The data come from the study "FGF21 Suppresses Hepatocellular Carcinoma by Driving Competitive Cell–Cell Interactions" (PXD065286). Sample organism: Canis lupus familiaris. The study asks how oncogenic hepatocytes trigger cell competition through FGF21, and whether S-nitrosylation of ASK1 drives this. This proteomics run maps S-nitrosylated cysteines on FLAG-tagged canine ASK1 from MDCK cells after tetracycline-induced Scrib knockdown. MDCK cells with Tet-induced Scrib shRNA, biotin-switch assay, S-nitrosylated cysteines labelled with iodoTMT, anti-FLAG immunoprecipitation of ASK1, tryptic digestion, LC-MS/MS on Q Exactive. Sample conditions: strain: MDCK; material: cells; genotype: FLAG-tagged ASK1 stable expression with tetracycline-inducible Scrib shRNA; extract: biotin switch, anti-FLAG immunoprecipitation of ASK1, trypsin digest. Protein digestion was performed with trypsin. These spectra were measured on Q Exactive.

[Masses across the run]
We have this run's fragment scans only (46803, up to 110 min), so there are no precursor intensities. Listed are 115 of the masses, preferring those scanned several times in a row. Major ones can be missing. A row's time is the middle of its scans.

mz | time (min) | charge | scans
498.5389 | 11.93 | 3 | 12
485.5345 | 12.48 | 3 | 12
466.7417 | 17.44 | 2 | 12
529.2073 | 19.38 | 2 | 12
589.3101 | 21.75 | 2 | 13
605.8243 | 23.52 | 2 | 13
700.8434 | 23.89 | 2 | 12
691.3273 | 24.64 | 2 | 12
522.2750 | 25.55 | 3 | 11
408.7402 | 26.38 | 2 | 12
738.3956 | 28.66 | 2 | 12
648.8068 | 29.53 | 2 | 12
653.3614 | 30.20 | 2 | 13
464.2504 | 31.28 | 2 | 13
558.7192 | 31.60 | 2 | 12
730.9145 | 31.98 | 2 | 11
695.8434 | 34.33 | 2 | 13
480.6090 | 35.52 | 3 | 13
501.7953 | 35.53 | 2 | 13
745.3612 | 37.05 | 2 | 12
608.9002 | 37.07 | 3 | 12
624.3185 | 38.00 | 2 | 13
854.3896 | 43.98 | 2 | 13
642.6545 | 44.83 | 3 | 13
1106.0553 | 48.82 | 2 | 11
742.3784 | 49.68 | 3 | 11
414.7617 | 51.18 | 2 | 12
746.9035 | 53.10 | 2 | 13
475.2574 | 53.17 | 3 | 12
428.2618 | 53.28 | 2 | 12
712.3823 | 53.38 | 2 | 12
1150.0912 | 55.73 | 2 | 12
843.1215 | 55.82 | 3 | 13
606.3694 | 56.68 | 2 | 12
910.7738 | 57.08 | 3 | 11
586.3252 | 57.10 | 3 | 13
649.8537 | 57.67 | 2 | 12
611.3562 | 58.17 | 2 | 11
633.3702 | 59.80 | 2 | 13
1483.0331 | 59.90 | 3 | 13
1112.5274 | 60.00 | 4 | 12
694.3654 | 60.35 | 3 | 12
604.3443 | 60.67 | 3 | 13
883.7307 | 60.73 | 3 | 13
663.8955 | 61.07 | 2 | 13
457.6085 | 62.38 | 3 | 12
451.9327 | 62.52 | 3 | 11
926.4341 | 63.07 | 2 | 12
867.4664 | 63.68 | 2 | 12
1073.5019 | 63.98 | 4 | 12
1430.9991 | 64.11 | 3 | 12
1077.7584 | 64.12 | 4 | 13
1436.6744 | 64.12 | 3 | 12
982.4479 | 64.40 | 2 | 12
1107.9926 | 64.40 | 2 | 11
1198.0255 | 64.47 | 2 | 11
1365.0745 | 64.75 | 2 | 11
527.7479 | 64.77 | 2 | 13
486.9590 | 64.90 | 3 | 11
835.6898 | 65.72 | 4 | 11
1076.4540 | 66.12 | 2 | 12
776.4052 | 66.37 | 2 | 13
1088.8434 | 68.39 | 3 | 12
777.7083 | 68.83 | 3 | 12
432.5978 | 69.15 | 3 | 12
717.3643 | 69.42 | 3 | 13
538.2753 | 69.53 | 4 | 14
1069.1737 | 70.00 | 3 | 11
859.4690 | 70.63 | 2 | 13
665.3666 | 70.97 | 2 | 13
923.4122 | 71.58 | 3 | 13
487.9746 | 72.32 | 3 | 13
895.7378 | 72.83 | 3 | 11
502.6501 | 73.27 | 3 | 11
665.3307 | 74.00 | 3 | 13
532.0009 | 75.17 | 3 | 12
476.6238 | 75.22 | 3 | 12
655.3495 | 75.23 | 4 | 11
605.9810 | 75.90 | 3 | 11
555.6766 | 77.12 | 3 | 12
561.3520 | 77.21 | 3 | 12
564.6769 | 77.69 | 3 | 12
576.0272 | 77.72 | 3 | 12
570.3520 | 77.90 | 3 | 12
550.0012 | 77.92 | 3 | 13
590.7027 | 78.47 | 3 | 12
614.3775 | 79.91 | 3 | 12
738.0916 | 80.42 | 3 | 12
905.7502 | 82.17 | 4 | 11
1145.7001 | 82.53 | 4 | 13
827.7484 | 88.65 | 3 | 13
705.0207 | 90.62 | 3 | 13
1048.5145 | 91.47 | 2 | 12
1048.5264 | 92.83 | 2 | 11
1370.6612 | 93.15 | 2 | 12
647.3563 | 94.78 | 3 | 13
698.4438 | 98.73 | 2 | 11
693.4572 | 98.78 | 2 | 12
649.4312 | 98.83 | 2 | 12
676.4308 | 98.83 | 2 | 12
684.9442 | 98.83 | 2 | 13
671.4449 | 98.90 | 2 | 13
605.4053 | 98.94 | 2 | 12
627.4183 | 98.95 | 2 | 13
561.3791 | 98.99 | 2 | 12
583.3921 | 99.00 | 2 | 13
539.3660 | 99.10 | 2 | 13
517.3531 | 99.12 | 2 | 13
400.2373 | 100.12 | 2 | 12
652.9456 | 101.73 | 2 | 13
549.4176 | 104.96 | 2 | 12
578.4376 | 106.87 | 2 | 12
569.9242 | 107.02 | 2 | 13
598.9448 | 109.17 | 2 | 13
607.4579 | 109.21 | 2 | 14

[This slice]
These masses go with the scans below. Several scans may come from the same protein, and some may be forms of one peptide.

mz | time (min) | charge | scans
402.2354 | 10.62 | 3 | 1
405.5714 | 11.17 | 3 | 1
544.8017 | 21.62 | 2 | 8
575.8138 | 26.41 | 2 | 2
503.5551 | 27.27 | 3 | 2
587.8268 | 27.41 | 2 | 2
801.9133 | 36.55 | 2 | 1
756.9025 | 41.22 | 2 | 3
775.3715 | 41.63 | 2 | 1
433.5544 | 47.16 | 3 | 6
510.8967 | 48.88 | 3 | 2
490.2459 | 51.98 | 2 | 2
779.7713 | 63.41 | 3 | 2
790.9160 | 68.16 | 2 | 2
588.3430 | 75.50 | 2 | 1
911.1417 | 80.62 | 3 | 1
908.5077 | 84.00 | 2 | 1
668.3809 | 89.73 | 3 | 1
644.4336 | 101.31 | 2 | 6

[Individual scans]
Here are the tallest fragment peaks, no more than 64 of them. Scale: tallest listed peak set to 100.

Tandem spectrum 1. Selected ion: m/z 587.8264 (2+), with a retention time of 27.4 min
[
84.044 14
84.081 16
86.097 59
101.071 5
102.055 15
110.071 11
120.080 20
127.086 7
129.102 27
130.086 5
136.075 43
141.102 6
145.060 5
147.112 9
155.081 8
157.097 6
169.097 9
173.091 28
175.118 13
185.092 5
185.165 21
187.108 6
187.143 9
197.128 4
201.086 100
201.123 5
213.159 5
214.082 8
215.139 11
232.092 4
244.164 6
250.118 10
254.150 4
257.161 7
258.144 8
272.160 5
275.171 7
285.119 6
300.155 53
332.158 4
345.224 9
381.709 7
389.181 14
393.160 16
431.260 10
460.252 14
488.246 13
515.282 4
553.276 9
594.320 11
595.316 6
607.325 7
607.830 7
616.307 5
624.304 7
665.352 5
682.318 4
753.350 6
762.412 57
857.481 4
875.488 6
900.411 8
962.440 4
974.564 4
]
Rank 1: AEVIPAYGVQK (almost certain)
Fragment annotation: 84.044 [immonium E-H2O]; 84.081 [immonium K-NH3]; 86.097 [immonium L/I]; 101.071 [immonium Q]; 102.055 [immonium E]; 129.102 [y1-H2O]; 130.086 [y1-NH3]; 136.075 [immonium Y]; 141.102 [PA-CO internal]; 147.112 [y1]; 157.097 [GV internal]; 169.097 [PA internal]; 173.091 [a2]; 185.165 [VI-CO internal]; 201.086 [b2]; 213.159 [VI internal]; 257.161 [y2-H2O]; 258.144 [y2-NH3]; 272.160 [a3]; 275.171 [y2]; 300.155 [b3]; 332.158 [PAY internal]; 381.709 [y7^2]; 389.181 [PAYG internal]; 431.260 [y4]; 488.246 [PAYGV internal]; 594.320 [y5]; 616.307 [PAYGVQ internal]; 762.412 [y7]; 875.488 [y8]; 974.564 [y9]

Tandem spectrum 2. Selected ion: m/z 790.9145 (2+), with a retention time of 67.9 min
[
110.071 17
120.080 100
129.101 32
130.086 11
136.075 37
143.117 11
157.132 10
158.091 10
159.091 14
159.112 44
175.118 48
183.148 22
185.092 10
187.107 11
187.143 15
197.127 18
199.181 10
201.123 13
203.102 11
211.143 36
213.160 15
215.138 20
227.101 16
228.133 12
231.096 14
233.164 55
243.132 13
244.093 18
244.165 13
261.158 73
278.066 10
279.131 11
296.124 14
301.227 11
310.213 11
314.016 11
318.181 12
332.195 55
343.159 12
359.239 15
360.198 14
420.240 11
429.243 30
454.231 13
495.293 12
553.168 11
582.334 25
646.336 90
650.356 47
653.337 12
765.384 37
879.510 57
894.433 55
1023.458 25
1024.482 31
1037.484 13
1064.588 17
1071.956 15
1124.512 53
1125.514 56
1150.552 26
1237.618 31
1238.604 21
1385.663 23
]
Rank 1: LFAVLEFDPESVSK (highly likely)
Fragment annotation: 120.080 [immonium F]; 129.101 [y1-H2O]; 130.086 [y1-NH3]; 233.164 [a2]; 261.158 [b2]; 318.181 [FAV internal]; 332.195 [b3]; 420.240 [y4]; 646.336 [y6]; 1150.552 [y10]

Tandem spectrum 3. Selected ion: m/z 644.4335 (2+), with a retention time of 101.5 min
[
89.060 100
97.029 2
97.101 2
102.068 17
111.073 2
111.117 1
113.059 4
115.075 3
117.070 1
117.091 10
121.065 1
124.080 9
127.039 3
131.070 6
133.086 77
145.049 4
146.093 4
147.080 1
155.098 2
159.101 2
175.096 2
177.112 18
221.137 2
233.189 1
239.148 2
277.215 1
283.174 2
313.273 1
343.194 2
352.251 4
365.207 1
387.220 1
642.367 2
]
Rank 1: no peptide assigned

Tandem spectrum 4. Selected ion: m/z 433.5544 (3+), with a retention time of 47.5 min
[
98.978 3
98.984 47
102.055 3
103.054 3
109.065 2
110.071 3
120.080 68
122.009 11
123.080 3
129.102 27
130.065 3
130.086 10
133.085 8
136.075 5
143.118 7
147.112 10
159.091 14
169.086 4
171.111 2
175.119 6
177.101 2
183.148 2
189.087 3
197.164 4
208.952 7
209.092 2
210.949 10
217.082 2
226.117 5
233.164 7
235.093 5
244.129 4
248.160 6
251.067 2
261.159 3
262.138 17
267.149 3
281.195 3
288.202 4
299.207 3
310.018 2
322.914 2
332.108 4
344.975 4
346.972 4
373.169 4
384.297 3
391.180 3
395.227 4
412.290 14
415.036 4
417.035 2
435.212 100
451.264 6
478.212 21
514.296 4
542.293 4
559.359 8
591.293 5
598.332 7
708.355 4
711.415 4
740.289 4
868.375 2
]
Rank 1: KAVLFC[+45.9877]LSEDK (highly likely)
Fragment annotation: 102.055 [immonium E]; 120.080 [immonium F]; 129.102 [y1-H2O]; 130.086 [y1-NH3]; 147.112 [y1]; 244.129 [y2-H2O]; 262.138 [y2]; 281.195 [b3-H2O]; 299.207 [b3]; 332.108 [SED internal]; 373.169 [y3-H2O]; 384.297 [a4]; 391.180 [y3]; 412.290 [b4]; 478.212 [y4]; 559.359 [b5]; 591.293 [y5]; 708.355 [b6]; 740.289 [y6]

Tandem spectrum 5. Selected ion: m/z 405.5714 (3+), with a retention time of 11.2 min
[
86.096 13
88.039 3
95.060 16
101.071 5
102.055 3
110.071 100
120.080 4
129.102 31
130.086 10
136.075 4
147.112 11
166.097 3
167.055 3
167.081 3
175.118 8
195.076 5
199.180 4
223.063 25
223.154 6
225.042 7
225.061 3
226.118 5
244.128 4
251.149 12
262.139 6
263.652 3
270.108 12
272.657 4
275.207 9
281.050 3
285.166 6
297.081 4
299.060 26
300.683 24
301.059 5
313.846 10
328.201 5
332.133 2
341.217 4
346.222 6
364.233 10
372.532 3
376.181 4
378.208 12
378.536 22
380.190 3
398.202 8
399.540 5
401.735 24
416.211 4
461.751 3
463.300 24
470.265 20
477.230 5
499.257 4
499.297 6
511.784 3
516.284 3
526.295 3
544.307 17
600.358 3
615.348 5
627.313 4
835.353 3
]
Rank 1: HLLVHAPGDKK (almost certain)
Fragment annotation: 86.096 [immonium L/I]; 88.039 [immonium D]; 110.071 [immonium H]; 129.102 [y1-H2O]; 130.086 [y1-NH3]; 147.112 [y1]; 223.154 [a2]; 226.118 [APG internal]; 244.128 [DK internal]; 251.149 [b2]; 263.652 [y5-H2O^2]; 270.108 [PGD internal]; 272.657 [y5^2]; 275.207 [y2]; 300.683 [b5^2]; 346.222 [b3-H2O]; 364.233 [b3]; 398.202 [PGDK internal]; 461.751 [b9-H2O^2]; 463.300 [b4]; 526.295 [y5-H2O]; 544.307 [y5]; 600.358 [b5]; 615.348 [y6]
Probable second peptide in the scan: RQVDQLTNDK [z=3] - 262.139 [y2]; 285.166 [b2]; 376.181 [y3]; 477.230 [y4]; 499.257 [b4]; 627.313 [b5]

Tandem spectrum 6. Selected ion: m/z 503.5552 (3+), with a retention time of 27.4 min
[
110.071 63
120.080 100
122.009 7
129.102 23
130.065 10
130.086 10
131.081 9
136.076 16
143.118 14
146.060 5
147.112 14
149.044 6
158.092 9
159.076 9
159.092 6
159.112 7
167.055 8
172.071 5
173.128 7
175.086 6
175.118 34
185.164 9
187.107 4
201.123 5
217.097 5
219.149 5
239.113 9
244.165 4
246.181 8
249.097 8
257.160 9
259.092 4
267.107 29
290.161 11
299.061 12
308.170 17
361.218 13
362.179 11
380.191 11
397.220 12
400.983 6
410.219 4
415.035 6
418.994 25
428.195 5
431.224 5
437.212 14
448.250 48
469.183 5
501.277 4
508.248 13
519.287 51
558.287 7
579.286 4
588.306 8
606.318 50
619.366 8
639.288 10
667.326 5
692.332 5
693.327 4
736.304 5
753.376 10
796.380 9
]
Rank 1: HELQANC[+45.9877]YEEVK (highly likely)
Fragment annotation: 110.071 [immonium H]; 129.102 [y1-H2O]; 130.086 [y1-NH3]; 136.076 [immonium Y]; 147.112 [y1]; 239.113 [a2]; 246.181 [y2]; 249.097 [b2-H2O]; 267.107 [b2]; 362.179 [b3-H2O]; 380.191 [b3]; 508.248 [b4]; 579.286 [b5]; 667.326 [y5]; 693.327 [b6]

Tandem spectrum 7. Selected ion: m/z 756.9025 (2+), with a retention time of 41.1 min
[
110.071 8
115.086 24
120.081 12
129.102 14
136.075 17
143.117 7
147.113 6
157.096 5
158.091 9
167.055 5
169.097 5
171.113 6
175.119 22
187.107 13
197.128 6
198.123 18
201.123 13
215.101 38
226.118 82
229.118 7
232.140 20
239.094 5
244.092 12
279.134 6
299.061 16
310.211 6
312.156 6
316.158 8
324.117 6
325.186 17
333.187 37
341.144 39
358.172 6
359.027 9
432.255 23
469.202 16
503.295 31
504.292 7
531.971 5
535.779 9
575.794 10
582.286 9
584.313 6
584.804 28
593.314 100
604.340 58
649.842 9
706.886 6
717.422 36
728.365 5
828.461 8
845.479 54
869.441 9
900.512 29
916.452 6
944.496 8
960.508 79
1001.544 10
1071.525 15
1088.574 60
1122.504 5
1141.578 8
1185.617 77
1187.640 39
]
Rank 1: VDLPQDQLTAVTGR (almost certain)
Fragment annotation: 143.117 [AV-CO internal]; 158.091 [y1-NH3]; 171.113 [AV internal]; 175.119 [y1]; 187.107 [a2]; 198.123 [PQ-CO internal]; 201.123 [VT internal]; 215.101 [b2]; 226.118 [PQ internal]; 229.118 [DL internal]; 232.140 [y2]; 244.092 [QD internal]; 316.158 [y3-NH3]; 333.187 [y3]; 341.144 [PQD internal]; 432.255 [y4]; 469.202 [PQDQ internal]; 503.295 [y5]; 535.779 [y10-H2O^2]; 582.286 [PQDQL internal]; 584.313 [y11-H2O^2]; 584.804 [y11-NH3^2]; 593.314 [y11^2]; 604.340 [y6]; 717.422 [y7]; 828.461 [y8-NH3]; 845.479 [y8]; 960.508 [y9]; 1088.574 [y10]; 1185.617 [y11]

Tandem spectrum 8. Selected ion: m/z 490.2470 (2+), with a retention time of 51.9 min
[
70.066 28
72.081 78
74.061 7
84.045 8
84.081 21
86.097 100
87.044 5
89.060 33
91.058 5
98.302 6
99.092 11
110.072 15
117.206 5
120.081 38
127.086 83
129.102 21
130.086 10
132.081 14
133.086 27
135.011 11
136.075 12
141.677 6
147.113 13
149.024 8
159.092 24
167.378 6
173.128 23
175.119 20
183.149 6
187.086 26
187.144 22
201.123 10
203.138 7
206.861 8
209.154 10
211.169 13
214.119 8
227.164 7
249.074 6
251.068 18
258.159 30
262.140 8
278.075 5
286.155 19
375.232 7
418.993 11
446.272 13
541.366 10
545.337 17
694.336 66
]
Rank 1: VWC[+45.9877]VASLR (highly likely)
Fragment annotation: 72.081 [immonium V]; 86.097 [immonium L/I]; 159.092 [immonium W]; 175.119 [y1]; 258.159 [a2]; 286.155 [b2]; 375.232 [y3]; 446.272 [y4]; 545.337 [y5]; 694.336 [y6]

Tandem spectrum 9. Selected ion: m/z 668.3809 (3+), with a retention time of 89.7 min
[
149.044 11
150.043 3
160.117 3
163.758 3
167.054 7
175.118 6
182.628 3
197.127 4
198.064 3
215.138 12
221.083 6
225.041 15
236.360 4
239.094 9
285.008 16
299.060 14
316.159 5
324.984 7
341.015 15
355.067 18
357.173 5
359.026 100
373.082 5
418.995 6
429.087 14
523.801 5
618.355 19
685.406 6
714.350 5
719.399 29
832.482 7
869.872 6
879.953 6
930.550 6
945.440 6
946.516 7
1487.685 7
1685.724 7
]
Rank 1: ELNLKAFLQNLTSVVASR (highly likely)
Fragment annotation: 175.118 [y1]; 215.138 [a2]; 316.159 [y3-NH3]; 357.173 [b3]; 618.355 [y6]; 719.399 [y7]; 832.482 [y8]; 946.516 [y9]

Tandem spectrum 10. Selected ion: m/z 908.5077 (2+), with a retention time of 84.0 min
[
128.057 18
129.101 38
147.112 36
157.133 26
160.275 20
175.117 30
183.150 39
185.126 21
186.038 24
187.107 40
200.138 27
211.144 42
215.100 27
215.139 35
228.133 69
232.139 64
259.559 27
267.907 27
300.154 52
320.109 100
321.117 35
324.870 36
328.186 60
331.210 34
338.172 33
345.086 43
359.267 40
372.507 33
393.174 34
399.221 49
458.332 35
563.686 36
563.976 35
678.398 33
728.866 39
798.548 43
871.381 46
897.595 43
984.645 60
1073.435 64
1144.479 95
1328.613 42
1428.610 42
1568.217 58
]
Rank 1: GC[+45.9877]IVDANLSVLNLVIVK (highly likely)
Fragment annotation: 129.101 [y1-H2O]; 147.112 [y1]; 320.109 [b3]; 359.267 [y3]; 458.332 [y4]; 798.548 [y7]; 897.595 [y8]; 984.645 [y9]

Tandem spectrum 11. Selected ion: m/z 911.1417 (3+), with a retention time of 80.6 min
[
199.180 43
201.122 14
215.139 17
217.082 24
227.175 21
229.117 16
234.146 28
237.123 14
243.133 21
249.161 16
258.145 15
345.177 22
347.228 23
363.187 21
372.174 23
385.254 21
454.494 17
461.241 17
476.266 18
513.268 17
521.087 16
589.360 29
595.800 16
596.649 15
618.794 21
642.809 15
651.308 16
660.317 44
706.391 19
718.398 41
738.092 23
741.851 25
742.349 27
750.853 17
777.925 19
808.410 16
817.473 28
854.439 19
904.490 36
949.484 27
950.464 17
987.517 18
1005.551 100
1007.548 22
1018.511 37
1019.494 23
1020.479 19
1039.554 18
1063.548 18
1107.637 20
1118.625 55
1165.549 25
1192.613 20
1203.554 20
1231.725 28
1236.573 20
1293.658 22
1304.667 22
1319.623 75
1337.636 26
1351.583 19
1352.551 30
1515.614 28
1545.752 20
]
Rank 1: EAVVHGLNESEATYLITSVELLESK (almost certain)
Fragment annotation: 199.180 [LI-CO internal]; 201.122 [VE-CO internal]; 215.139 [IT internal]; 217.082 [ES internal]; 227.175 [LI internal]; 229.117 [VE internal]; 234.146 [y2]; 243.133 [EL internal]; 345.177 [y3-H2O]; 363.187 [y3]; 476.266 [y4]; 589.360 [y5]; 618.794 [b12^2]; 660.317 [b13-H2O^2]; 706.391 [b7]; 718.398 [y6]; 741.851 [b14-H2O^2]; 742.349 [b14-NH3^2]; 750.853 [b14^2]; 817.473 [y7]; 904.490 [y8]; 949.484 [b9]; 987.517 [y9-H2O]; 1005.551 [y9]; 1018.511 [b10-H2O]; 1019.494 [b10-NH3]; 1118.625 [y10]; 1165.549 [b11]; 1231.725 [y11]; 1236.573 [b12]; 1319.623 [b13-H2O]; 1337.636 [b13]

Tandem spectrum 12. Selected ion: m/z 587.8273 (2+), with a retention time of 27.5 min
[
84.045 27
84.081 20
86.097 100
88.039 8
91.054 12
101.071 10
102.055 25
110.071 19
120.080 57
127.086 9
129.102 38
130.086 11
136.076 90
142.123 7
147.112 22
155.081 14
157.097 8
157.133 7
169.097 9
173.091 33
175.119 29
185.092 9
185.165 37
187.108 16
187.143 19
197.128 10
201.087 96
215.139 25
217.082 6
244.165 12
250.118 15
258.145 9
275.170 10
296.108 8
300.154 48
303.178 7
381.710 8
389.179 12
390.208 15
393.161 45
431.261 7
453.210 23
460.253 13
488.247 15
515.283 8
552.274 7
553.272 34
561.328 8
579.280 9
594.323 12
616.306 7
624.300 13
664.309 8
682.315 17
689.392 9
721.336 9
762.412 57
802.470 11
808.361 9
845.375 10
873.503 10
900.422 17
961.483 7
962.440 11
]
The same precursor as scan 1 and at about the same time. Shared peaks include scan 1's b2, b3, y1, y2, y4, y5, y7 and y7^2.
Rank 1: AEVIPAYGVQK (almost certain)
Fragment annotation: 84.045 [immonium E-H2O]; 84.081 [immonium K-NH3]; 86.097 [immonium L/I]; 101.071 [immonium Q]; 102.055 [immonium E]; 129.102 [y1-H2O]; 130.086 [y1-NH3]; 136.076 [immonium Y]; 147.112 [y1]; 173.091 [a2]; 201.087 [b2]; 258.145 [y2-NH3]; 275.170 [y2]; 300.154 [b3]; 381.710 [y7^2]; 389.179 [PAYG internal]; 431.261 [y4]; 488.247 [PAYGV internal]; 594.323 [y5]; 616.306 [PAYGVQ internal]; 762.412 [y7]

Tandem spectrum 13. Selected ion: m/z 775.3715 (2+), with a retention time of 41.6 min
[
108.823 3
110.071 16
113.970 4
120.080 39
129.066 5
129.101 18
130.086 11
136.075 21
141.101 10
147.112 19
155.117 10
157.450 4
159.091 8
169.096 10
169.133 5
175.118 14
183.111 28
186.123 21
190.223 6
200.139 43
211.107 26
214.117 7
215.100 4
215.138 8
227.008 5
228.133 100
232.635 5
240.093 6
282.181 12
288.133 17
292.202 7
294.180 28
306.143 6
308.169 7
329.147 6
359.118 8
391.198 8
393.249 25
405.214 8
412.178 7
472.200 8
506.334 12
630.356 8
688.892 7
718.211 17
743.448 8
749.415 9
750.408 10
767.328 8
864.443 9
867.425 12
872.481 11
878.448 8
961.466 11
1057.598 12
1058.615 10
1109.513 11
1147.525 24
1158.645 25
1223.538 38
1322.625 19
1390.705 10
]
Rank 1: INVDDEDNEIVFK (almost certain)
Fragment annotation: 120.080 [immonium F]; 129.101 [y1-H2O]; 130.086 [y1-NH3]; 147.112 [y1]; 186.123 [NV-CO internal]; 200.139 [a2]; 211.107 [b2-NH3]; 214.117 [NV internal]; 215.100 [VD internal]; 228.133 [b2]; 294.180 [y2]; 329.147 [NVD internal]; 359.118 [EDN internal]; 393.249 [y3]; 472.200 [DNEI internal]; 506.334 [y4]; 749.415 [y6]; 864.443 [y7]; 1223.538 [y10]

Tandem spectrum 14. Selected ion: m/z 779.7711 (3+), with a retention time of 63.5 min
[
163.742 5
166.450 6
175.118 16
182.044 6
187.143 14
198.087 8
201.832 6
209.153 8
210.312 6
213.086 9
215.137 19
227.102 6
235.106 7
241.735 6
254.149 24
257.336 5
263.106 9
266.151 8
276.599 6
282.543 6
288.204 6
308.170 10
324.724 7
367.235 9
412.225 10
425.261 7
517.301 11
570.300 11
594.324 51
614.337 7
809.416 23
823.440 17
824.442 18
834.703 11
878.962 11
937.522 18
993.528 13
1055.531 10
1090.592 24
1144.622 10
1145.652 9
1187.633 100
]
Rank 1: LTPGVIYVGHLPPALYETQIR (highly likely)
Fragment annotation: 175.118 [y1]; 187.143 [a2]; 215.137 [b2]; 254.149 [PGV internal]; 266.151 [PPA internal]; 288.204 [y2]; 308.170 [GHL internal]; 367.235 [PGVI internal]; 517.301 [y4]; 594.324 [y10^2]; 809.416 [y6]; 878.962 [y15^2]; 993.528 [y8]; 1090.592 [y9]; 1187.633 [y10]

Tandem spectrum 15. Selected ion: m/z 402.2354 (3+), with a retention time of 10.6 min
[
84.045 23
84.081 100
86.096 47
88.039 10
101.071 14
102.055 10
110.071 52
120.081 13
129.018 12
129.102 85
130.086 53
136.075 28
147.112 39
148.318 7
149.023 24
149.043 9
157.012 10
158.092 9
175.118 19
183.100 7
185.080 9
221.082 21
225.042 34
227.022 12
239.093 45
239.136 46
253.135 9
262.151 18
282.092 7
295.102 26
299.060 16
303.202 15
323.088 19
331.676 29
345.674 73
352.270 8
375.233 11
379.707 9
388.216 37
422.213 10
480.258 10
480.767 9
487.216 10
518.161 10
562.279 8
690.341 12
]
Rank 1: NRPHGQIVGVK (highly likely)
Fragment annotation: 84.045 [immonium Q-NH3]; 84.081 [immonium K-NH3]; 86.096 [immonium L/I]; 101.071 [immonium Q]; 110.071 [immonium H]; 129.102 [y1-H2O]; 130.086 [y1-NH3]; 147.112 [y1]; 253.135 [b4^2]; 303.202 [y3]; 345.674 [b6^2]; 480.258 [b9^2]; 562.279 [b5]; 690.341 [b6]

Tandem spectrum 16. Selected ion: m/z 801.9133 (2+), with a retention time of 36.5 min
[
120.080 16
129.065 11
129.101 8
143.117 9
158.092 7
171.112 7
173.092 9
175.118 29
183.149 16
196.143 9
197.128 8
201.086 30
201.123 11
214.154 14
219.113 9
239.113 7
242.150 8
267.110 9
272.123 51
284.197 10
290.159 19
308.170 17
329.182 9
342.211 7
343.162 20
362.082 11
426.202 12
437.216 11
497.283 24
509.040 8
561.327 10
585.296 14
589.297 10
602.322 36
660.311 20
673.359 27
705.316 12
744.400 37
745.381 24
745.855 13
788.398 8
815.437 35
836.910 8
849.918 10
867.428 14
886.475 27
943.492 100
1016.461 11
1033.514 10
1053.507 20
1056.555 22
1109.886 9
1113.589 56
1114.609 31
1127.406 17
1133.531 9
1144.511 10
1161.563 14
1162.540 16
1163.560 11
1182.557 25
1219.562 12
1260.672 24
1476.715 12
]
Rank 1: AEAAFGLGAAAAPTSAAR (almost certain)
Fragment annotation: 120.080 [immonium F]; 129.065 [GA internal]; 143.117 [GL-CO internal]; 158.092 [y1-NH3]; 171.112 [GL internal]; 173.092 [a2]; 175.118 [y1]; 201.086 [b2]; 219.113 [AF internal]; 242.150 [LGA internal]; 272.123 [b3]; 343.162 [b4]; 585.296 [y6-NH3]; 602.322 [y6]; 673.359 [y7]; 744.400 [y8]; 788.398 [b9]; 815.437 [y9]; 886.475 [y10]; 943.492 [y11]; 1113.589 [y13]; 1260.672 [y14]

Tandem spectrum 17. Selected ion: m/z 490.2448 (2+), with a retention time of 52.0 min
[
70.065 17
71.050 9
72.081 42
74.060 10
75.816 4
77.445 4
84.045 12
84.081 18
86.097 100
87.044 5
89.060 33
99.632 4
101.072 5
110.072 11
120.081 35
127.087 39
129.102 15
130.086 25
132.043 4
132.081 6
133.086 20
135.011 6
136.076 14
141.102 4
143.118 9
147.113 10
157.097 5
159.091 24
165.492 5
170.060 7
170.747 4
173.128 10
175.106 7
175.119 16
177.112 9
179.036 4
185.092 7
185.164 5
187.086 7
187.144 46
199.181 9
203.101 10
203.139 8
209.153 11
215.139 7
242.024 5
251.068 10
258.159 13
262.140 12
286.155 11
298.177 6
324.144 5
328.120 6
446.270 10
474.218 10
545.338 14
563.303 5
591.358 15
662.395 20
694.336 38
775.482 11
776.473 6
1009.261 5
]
Same precursor as scan 8 and at about the same time. The peaks in common include scan 8's b2, y1, y4, y5 and y6.
Rank 1: VWC[+45.9877]VASLR (highly likely)
Fragment annotation: 72.081 [immonium V]; 86.097 [immonium L/I]; 159.091 [immonium W]; 175.119 [y1]; 258.159 [a2]; 286.155 [b2]; 446.270 [y4]; 545.338 [y5]; 694.336 [y6]

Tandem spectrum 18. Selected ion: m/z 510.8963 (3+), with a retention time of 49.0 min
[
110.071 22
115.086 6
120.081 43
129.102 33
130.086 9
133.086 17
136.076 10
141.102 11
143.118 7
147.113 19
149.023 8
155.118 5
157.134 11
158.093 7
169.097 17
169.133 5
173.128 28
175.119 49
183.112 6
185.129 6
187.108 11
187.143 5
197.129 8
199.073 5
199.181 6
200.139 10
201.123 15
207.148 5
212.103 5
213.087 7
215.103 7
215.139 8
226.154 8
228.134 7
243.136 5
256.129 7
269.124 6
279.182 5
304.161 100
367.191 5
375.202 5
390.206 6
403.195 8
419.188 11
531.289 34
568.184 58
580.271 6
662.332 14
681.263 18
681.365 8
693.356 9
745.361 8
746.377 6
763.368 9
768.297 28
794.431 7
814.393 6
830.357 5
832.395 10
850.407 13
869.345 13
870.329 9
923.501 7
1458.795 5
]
Rank 1: KPASFMTSIC[+45.9877]DER (highly likely)
Fragment annotation: 120.081 [immonium F]; 141.102 [PA-CO internal]; 158.093 [y1-NH3]; 169.097 [PA internal]; 173.128 [SI-CO internal]; 175.119 [y1]; 183.112 [SI-H2O internal]; 201.123 [SI internal]; 226.154 [b2]; 256.129 [PAS internal]; 279.182 [b3-H2O]; 304.161 [y2]; 367.191 [b4-NH3]; 403.195 [PASF internal]; 419.188 [y3]; 531.289 [b5]; 568.184 [y4]; 662.332 [b6]; 681.263 [y5]; 745.361 [b7-H2O]; 763.368 [b7]; 768.297 [y6]; 832.395 [b8-H2O]; 850.407 [b8]; 869.345 [y7]

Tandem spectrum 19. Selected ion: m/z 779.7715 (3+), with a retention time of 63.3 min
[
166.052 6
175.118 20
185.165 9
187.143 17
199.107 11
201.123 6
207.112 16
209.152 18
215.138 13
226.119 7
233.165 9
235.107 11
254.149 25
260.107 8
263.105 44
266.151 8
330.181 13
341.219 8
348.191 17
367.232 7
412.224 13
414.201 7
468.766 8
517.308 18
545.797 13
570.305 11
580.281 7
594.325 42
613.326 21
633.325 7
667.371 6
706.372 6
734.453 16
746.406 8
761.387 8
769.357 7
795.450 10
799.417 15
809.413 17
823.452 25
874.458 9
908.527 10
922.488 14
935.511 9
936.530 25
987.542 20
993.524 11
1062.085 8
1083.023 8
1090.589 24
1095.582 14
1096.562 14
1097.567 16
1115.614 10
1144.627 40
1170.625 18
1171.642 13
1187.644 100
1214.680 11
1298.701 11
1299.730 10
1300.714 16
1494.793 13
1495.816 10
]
Same precursor as scan 14 and at about the same time. Shared peaks include that scan's b2, y1, y4, y6, y8, y9, y10 and y10^2.
Rank 1: LTPGVIYVGHLPPALYETQIR (almost certain)
Fragment annotation: 175.118 [y1]; 187.143 [a2]; 215.138 [b2]; 254.149 [PGV internal]; 266.151 [PPA internal]; 348.191 [ALY internal]; 367.232 [PGVI internal]; 517.308 [y4]; 545.797 [y9^2]; 594.325 [y10^2]; 809.413 [y6]; 922.488 [y7]; 935.511 [y16^2]; 993.524 [y8]; 1062.085 [y19^2]; 1090.589 [y9]; 1170.625 [y10-NH3]; 1187.644 [y10]; 1300.714 [y11]; 1494.793 [y13]

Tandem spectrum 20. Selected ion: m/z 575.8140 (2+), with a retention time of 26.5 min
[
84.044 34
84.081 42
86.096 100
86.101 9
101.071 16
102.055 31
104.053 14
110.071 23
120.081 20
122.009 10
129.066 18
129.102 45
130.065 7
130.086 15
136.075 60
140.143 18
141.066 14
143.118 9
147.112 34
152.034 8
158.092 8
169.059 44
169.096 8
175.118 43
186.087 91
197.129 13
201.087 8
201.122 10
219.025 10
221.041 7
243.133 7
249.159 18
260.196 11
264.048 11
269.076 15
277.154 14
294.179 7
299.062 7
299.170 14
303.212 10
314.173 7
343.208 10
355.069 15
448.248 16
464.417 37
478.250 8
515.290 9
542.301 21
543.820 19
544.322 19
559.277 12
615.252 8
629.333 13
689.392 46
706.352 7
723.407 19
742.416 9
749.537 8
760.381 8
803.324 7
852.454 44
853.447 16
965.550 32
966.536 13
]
Rank 1: GQLYLQSSVR (almost certain)
Fragment annotation: 84.044 [immonium Q-NH3]; 86.096 [immonium L/I]; 101.071 [immonium Q]; 136.075 [immonium Y]; 158.092 [a2]; 169.059 [b2-NH3]; 175.118 [y1]; 186.087 [b2]; 249.159 [LY-CO internal]; 277.154 [LY internal]; 299.170 [b3]; 343.208 [y3-H2O]; 448.248 [y4]; 559.277 [y5-NH3]; 689.392 [y6]; 852.454 [y7]

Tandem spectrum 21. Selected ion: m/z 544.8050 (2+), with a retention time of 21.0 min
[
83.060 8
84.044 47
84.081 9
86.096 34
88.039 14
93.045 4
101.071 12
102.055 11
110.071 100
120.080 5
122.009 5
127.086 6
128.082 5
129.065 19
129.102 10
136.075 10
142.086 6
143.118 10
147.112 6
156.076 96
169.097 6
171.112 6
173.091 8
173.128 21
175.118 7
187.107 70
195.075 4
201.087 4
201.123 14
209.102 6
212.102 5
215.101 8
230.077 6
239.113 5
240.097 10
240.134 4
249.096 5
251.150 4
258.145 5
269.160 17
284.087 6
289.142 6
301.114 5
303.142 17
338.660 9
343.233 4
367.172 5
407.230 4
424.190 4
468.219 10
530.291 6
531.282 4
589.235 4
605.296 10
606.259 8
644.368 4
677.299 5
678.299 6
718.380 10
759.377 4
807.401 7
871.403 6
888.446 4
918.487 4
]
Rank 1: VASILATGSNR (highly likely)
Fragment annotation: 86.096 [immonium L/I]; 143.118 [a2]; 171.112 [b2]; 175.118 [y1]; 240.134 [b3-H2O]; 258.145 [b3]; 407.230 [y8-H2O^2]; 605.296 [y6]; 718.380 [y7]; 918.487 [y9]

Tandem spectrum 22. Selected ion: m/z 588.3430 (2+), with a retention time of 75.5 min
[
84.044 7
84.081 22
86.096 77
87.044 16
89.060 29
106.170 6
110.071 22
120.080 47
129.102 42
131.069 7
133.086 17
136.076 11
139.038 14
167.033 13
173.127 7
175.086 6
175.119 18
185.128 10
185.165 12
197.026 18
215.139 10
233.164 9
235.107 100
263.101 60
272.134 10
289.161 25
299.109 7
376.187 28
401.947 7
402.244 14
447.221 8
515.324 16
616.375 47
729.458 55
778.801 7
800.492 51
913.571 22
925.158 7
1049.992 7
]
Rank 1: DFLALTLLGGR (almost certain)
Fragment annotation: 86.096 [immonium L/I]; 120.080 [immonium F]; 175.119 [y1]; 185.128 [LA internal]; 215.139 [LT internal]; 235.107 [a2]; 263.101 [b2]; 272.134 [y3-NH3]; 289.161 [y3]; 376.187 [b3]; 402.244 [y4]; 447.221 [b4]; 515.324 [y5]; 616.375 [y6]; 729.458 [y7]; 800.492 [y8]; 913.571 [y9]

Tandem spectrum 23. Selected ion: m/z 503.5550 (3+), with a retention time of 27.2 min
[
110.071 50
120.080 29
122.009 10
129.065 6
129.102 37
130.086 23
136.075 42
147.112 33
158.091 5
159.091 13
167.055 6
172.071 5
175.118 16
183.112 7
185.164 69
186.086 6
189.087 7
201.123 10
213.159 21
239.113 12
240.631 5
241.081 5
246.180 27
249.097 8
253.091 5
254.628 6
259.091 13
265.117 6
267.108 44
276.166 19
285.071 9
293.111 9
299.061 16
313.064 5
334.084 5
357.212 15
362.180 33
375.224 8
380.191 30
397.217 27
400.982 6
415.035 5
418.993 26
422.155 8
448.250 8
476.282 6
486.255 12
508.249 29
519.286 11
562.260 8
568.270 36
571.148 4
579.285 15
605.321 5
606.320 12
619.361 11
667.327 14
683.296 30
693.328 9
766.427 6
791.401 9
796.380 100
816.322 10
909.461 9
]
The same precursor as scan 6 and at about the same time. The peaks in common include scan 6's b2, b3, b4, b5, b6, y1, y2 and y5.
Rank 1: HELQANC[+45.9877]YEEVK (highly likely)
Fragment annotation: 110.071 [immonium H]; 129.102 [y1-H2O]; 130.086 [y1-NH3]; 136.075 [immonium Y]; 147.112 [y1]; 239.113 [a2]; 246.180 [y2]; 249.097 [b2-H2O]; 254.628 [b4^2]; 267.108 [b2]; 357.212 [y3-H2O]; 362.180 [b3-H2O]; 375.224 [y3]; 380.191 [b3]; 422.155 [YEE internal]; 486.255 [y4-H2O]; 508.249 [b4]; 562.260 [b5-NH3]; 571.148 [C[+45.9877]YEE internal]; 579.285 [b5]; 667.327 [y5]; 693.328 [b6]; 816.322 [y6]

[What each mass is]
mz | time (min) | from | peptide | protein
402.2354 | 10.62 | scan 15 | NRPHGQIVGVK | SAMD9L
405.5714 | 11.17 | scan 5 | HLLVHAPGDKK | ACLY
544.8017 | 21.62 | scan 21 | VASILATGSNR | GHITM
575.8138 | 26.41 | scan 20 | GQLYLQSSVR | EIF2AK3
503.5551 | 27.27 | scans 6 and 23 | HELQANC[+45.9877]YEEVK | CFL1
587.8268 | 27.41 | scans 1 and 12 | AEVIPAYGVQK | GHITM
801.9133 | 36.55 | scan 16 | AEAAFGLGAAAAPTSAAR | EIF2AK3
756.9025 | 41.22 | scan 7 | VDLPQDQLTAVTGR | Malate dehydrogenase (A0A8C0MPQ4)
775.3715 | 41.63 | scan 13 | INVDDEDNEIVFK | NIFK
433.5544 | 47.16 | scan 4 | KAVLFC[+45.9877]LSEDK | CFL1
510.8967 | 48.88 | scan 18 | KPASFMTSIC[+45.9877]DER | ACLY
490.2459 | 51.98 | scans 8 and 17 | VWC[+45.9877]VASLR | COPB2
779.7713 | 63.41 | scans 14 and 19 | LTPGVIYVGHLPPALYETQIR | NIFK
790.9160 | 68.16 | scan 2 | LFAVLEFDPESVSK | SAMD9L
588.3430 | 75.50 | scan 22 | DFLALTLLGGR | AGRN
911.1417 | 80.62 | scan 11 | EAVVHGLNESEATYLITSVELLESK | ACSL4
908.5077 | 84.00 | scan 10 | GC[+45.9877]IVDANLSVLNLVIVK | 40S ribosomal protein S6 (A0A8C0RRR1)
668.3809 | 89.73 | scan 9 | ELNLKAFLQNLTSVVASR | SAMD9L
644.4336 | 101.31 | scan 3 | not assigned | -

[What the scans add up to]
- Scans 1, 12 and 21: 2 peptides of Growth hormone inducible transmembrane protein (GHITM, A0A8C0M0G3). These scans cover residues 302-312 and 333-343 of its 345 residues.
- Scans 2, 9 and 15: 3 peptides of Sterile alpha motif domain-containing protein 9-like (SAMD9L, A0A8P0PP48). These scans cover residues 243-253, 360-377 and 440-453 of its 1585 residues.
- Scans 4, 6 and 23: 2 peptides of Cofilin 1 (CFL1, A0A8C0RK39). These scans cover residues 68-78 and 167-178 of its 200 residues.
- Scans 5 and 18: 2 peptides of ATP-citrate synthase (ACLY, A0A8C0S4C7). These scans cover residues 201-211 and 869-881 of its 1134 residues.
- Scans 13, 14 and 19: 2 peptides of Nucleolar protein interacting with the FHA domain of MKI67 (NIFK, A0A8P0N7I1). These scans cover residues 145-165 and 360-372 of its 401 residues.
- Scans 16 and 20: 2 peptides of Eukaryotic translation initiation factor 2-alpha kinase 3 (EIF2AK3, A0A8C0SMV4). These scans cover residues 40-57 and 391-400 of its 1113 residues.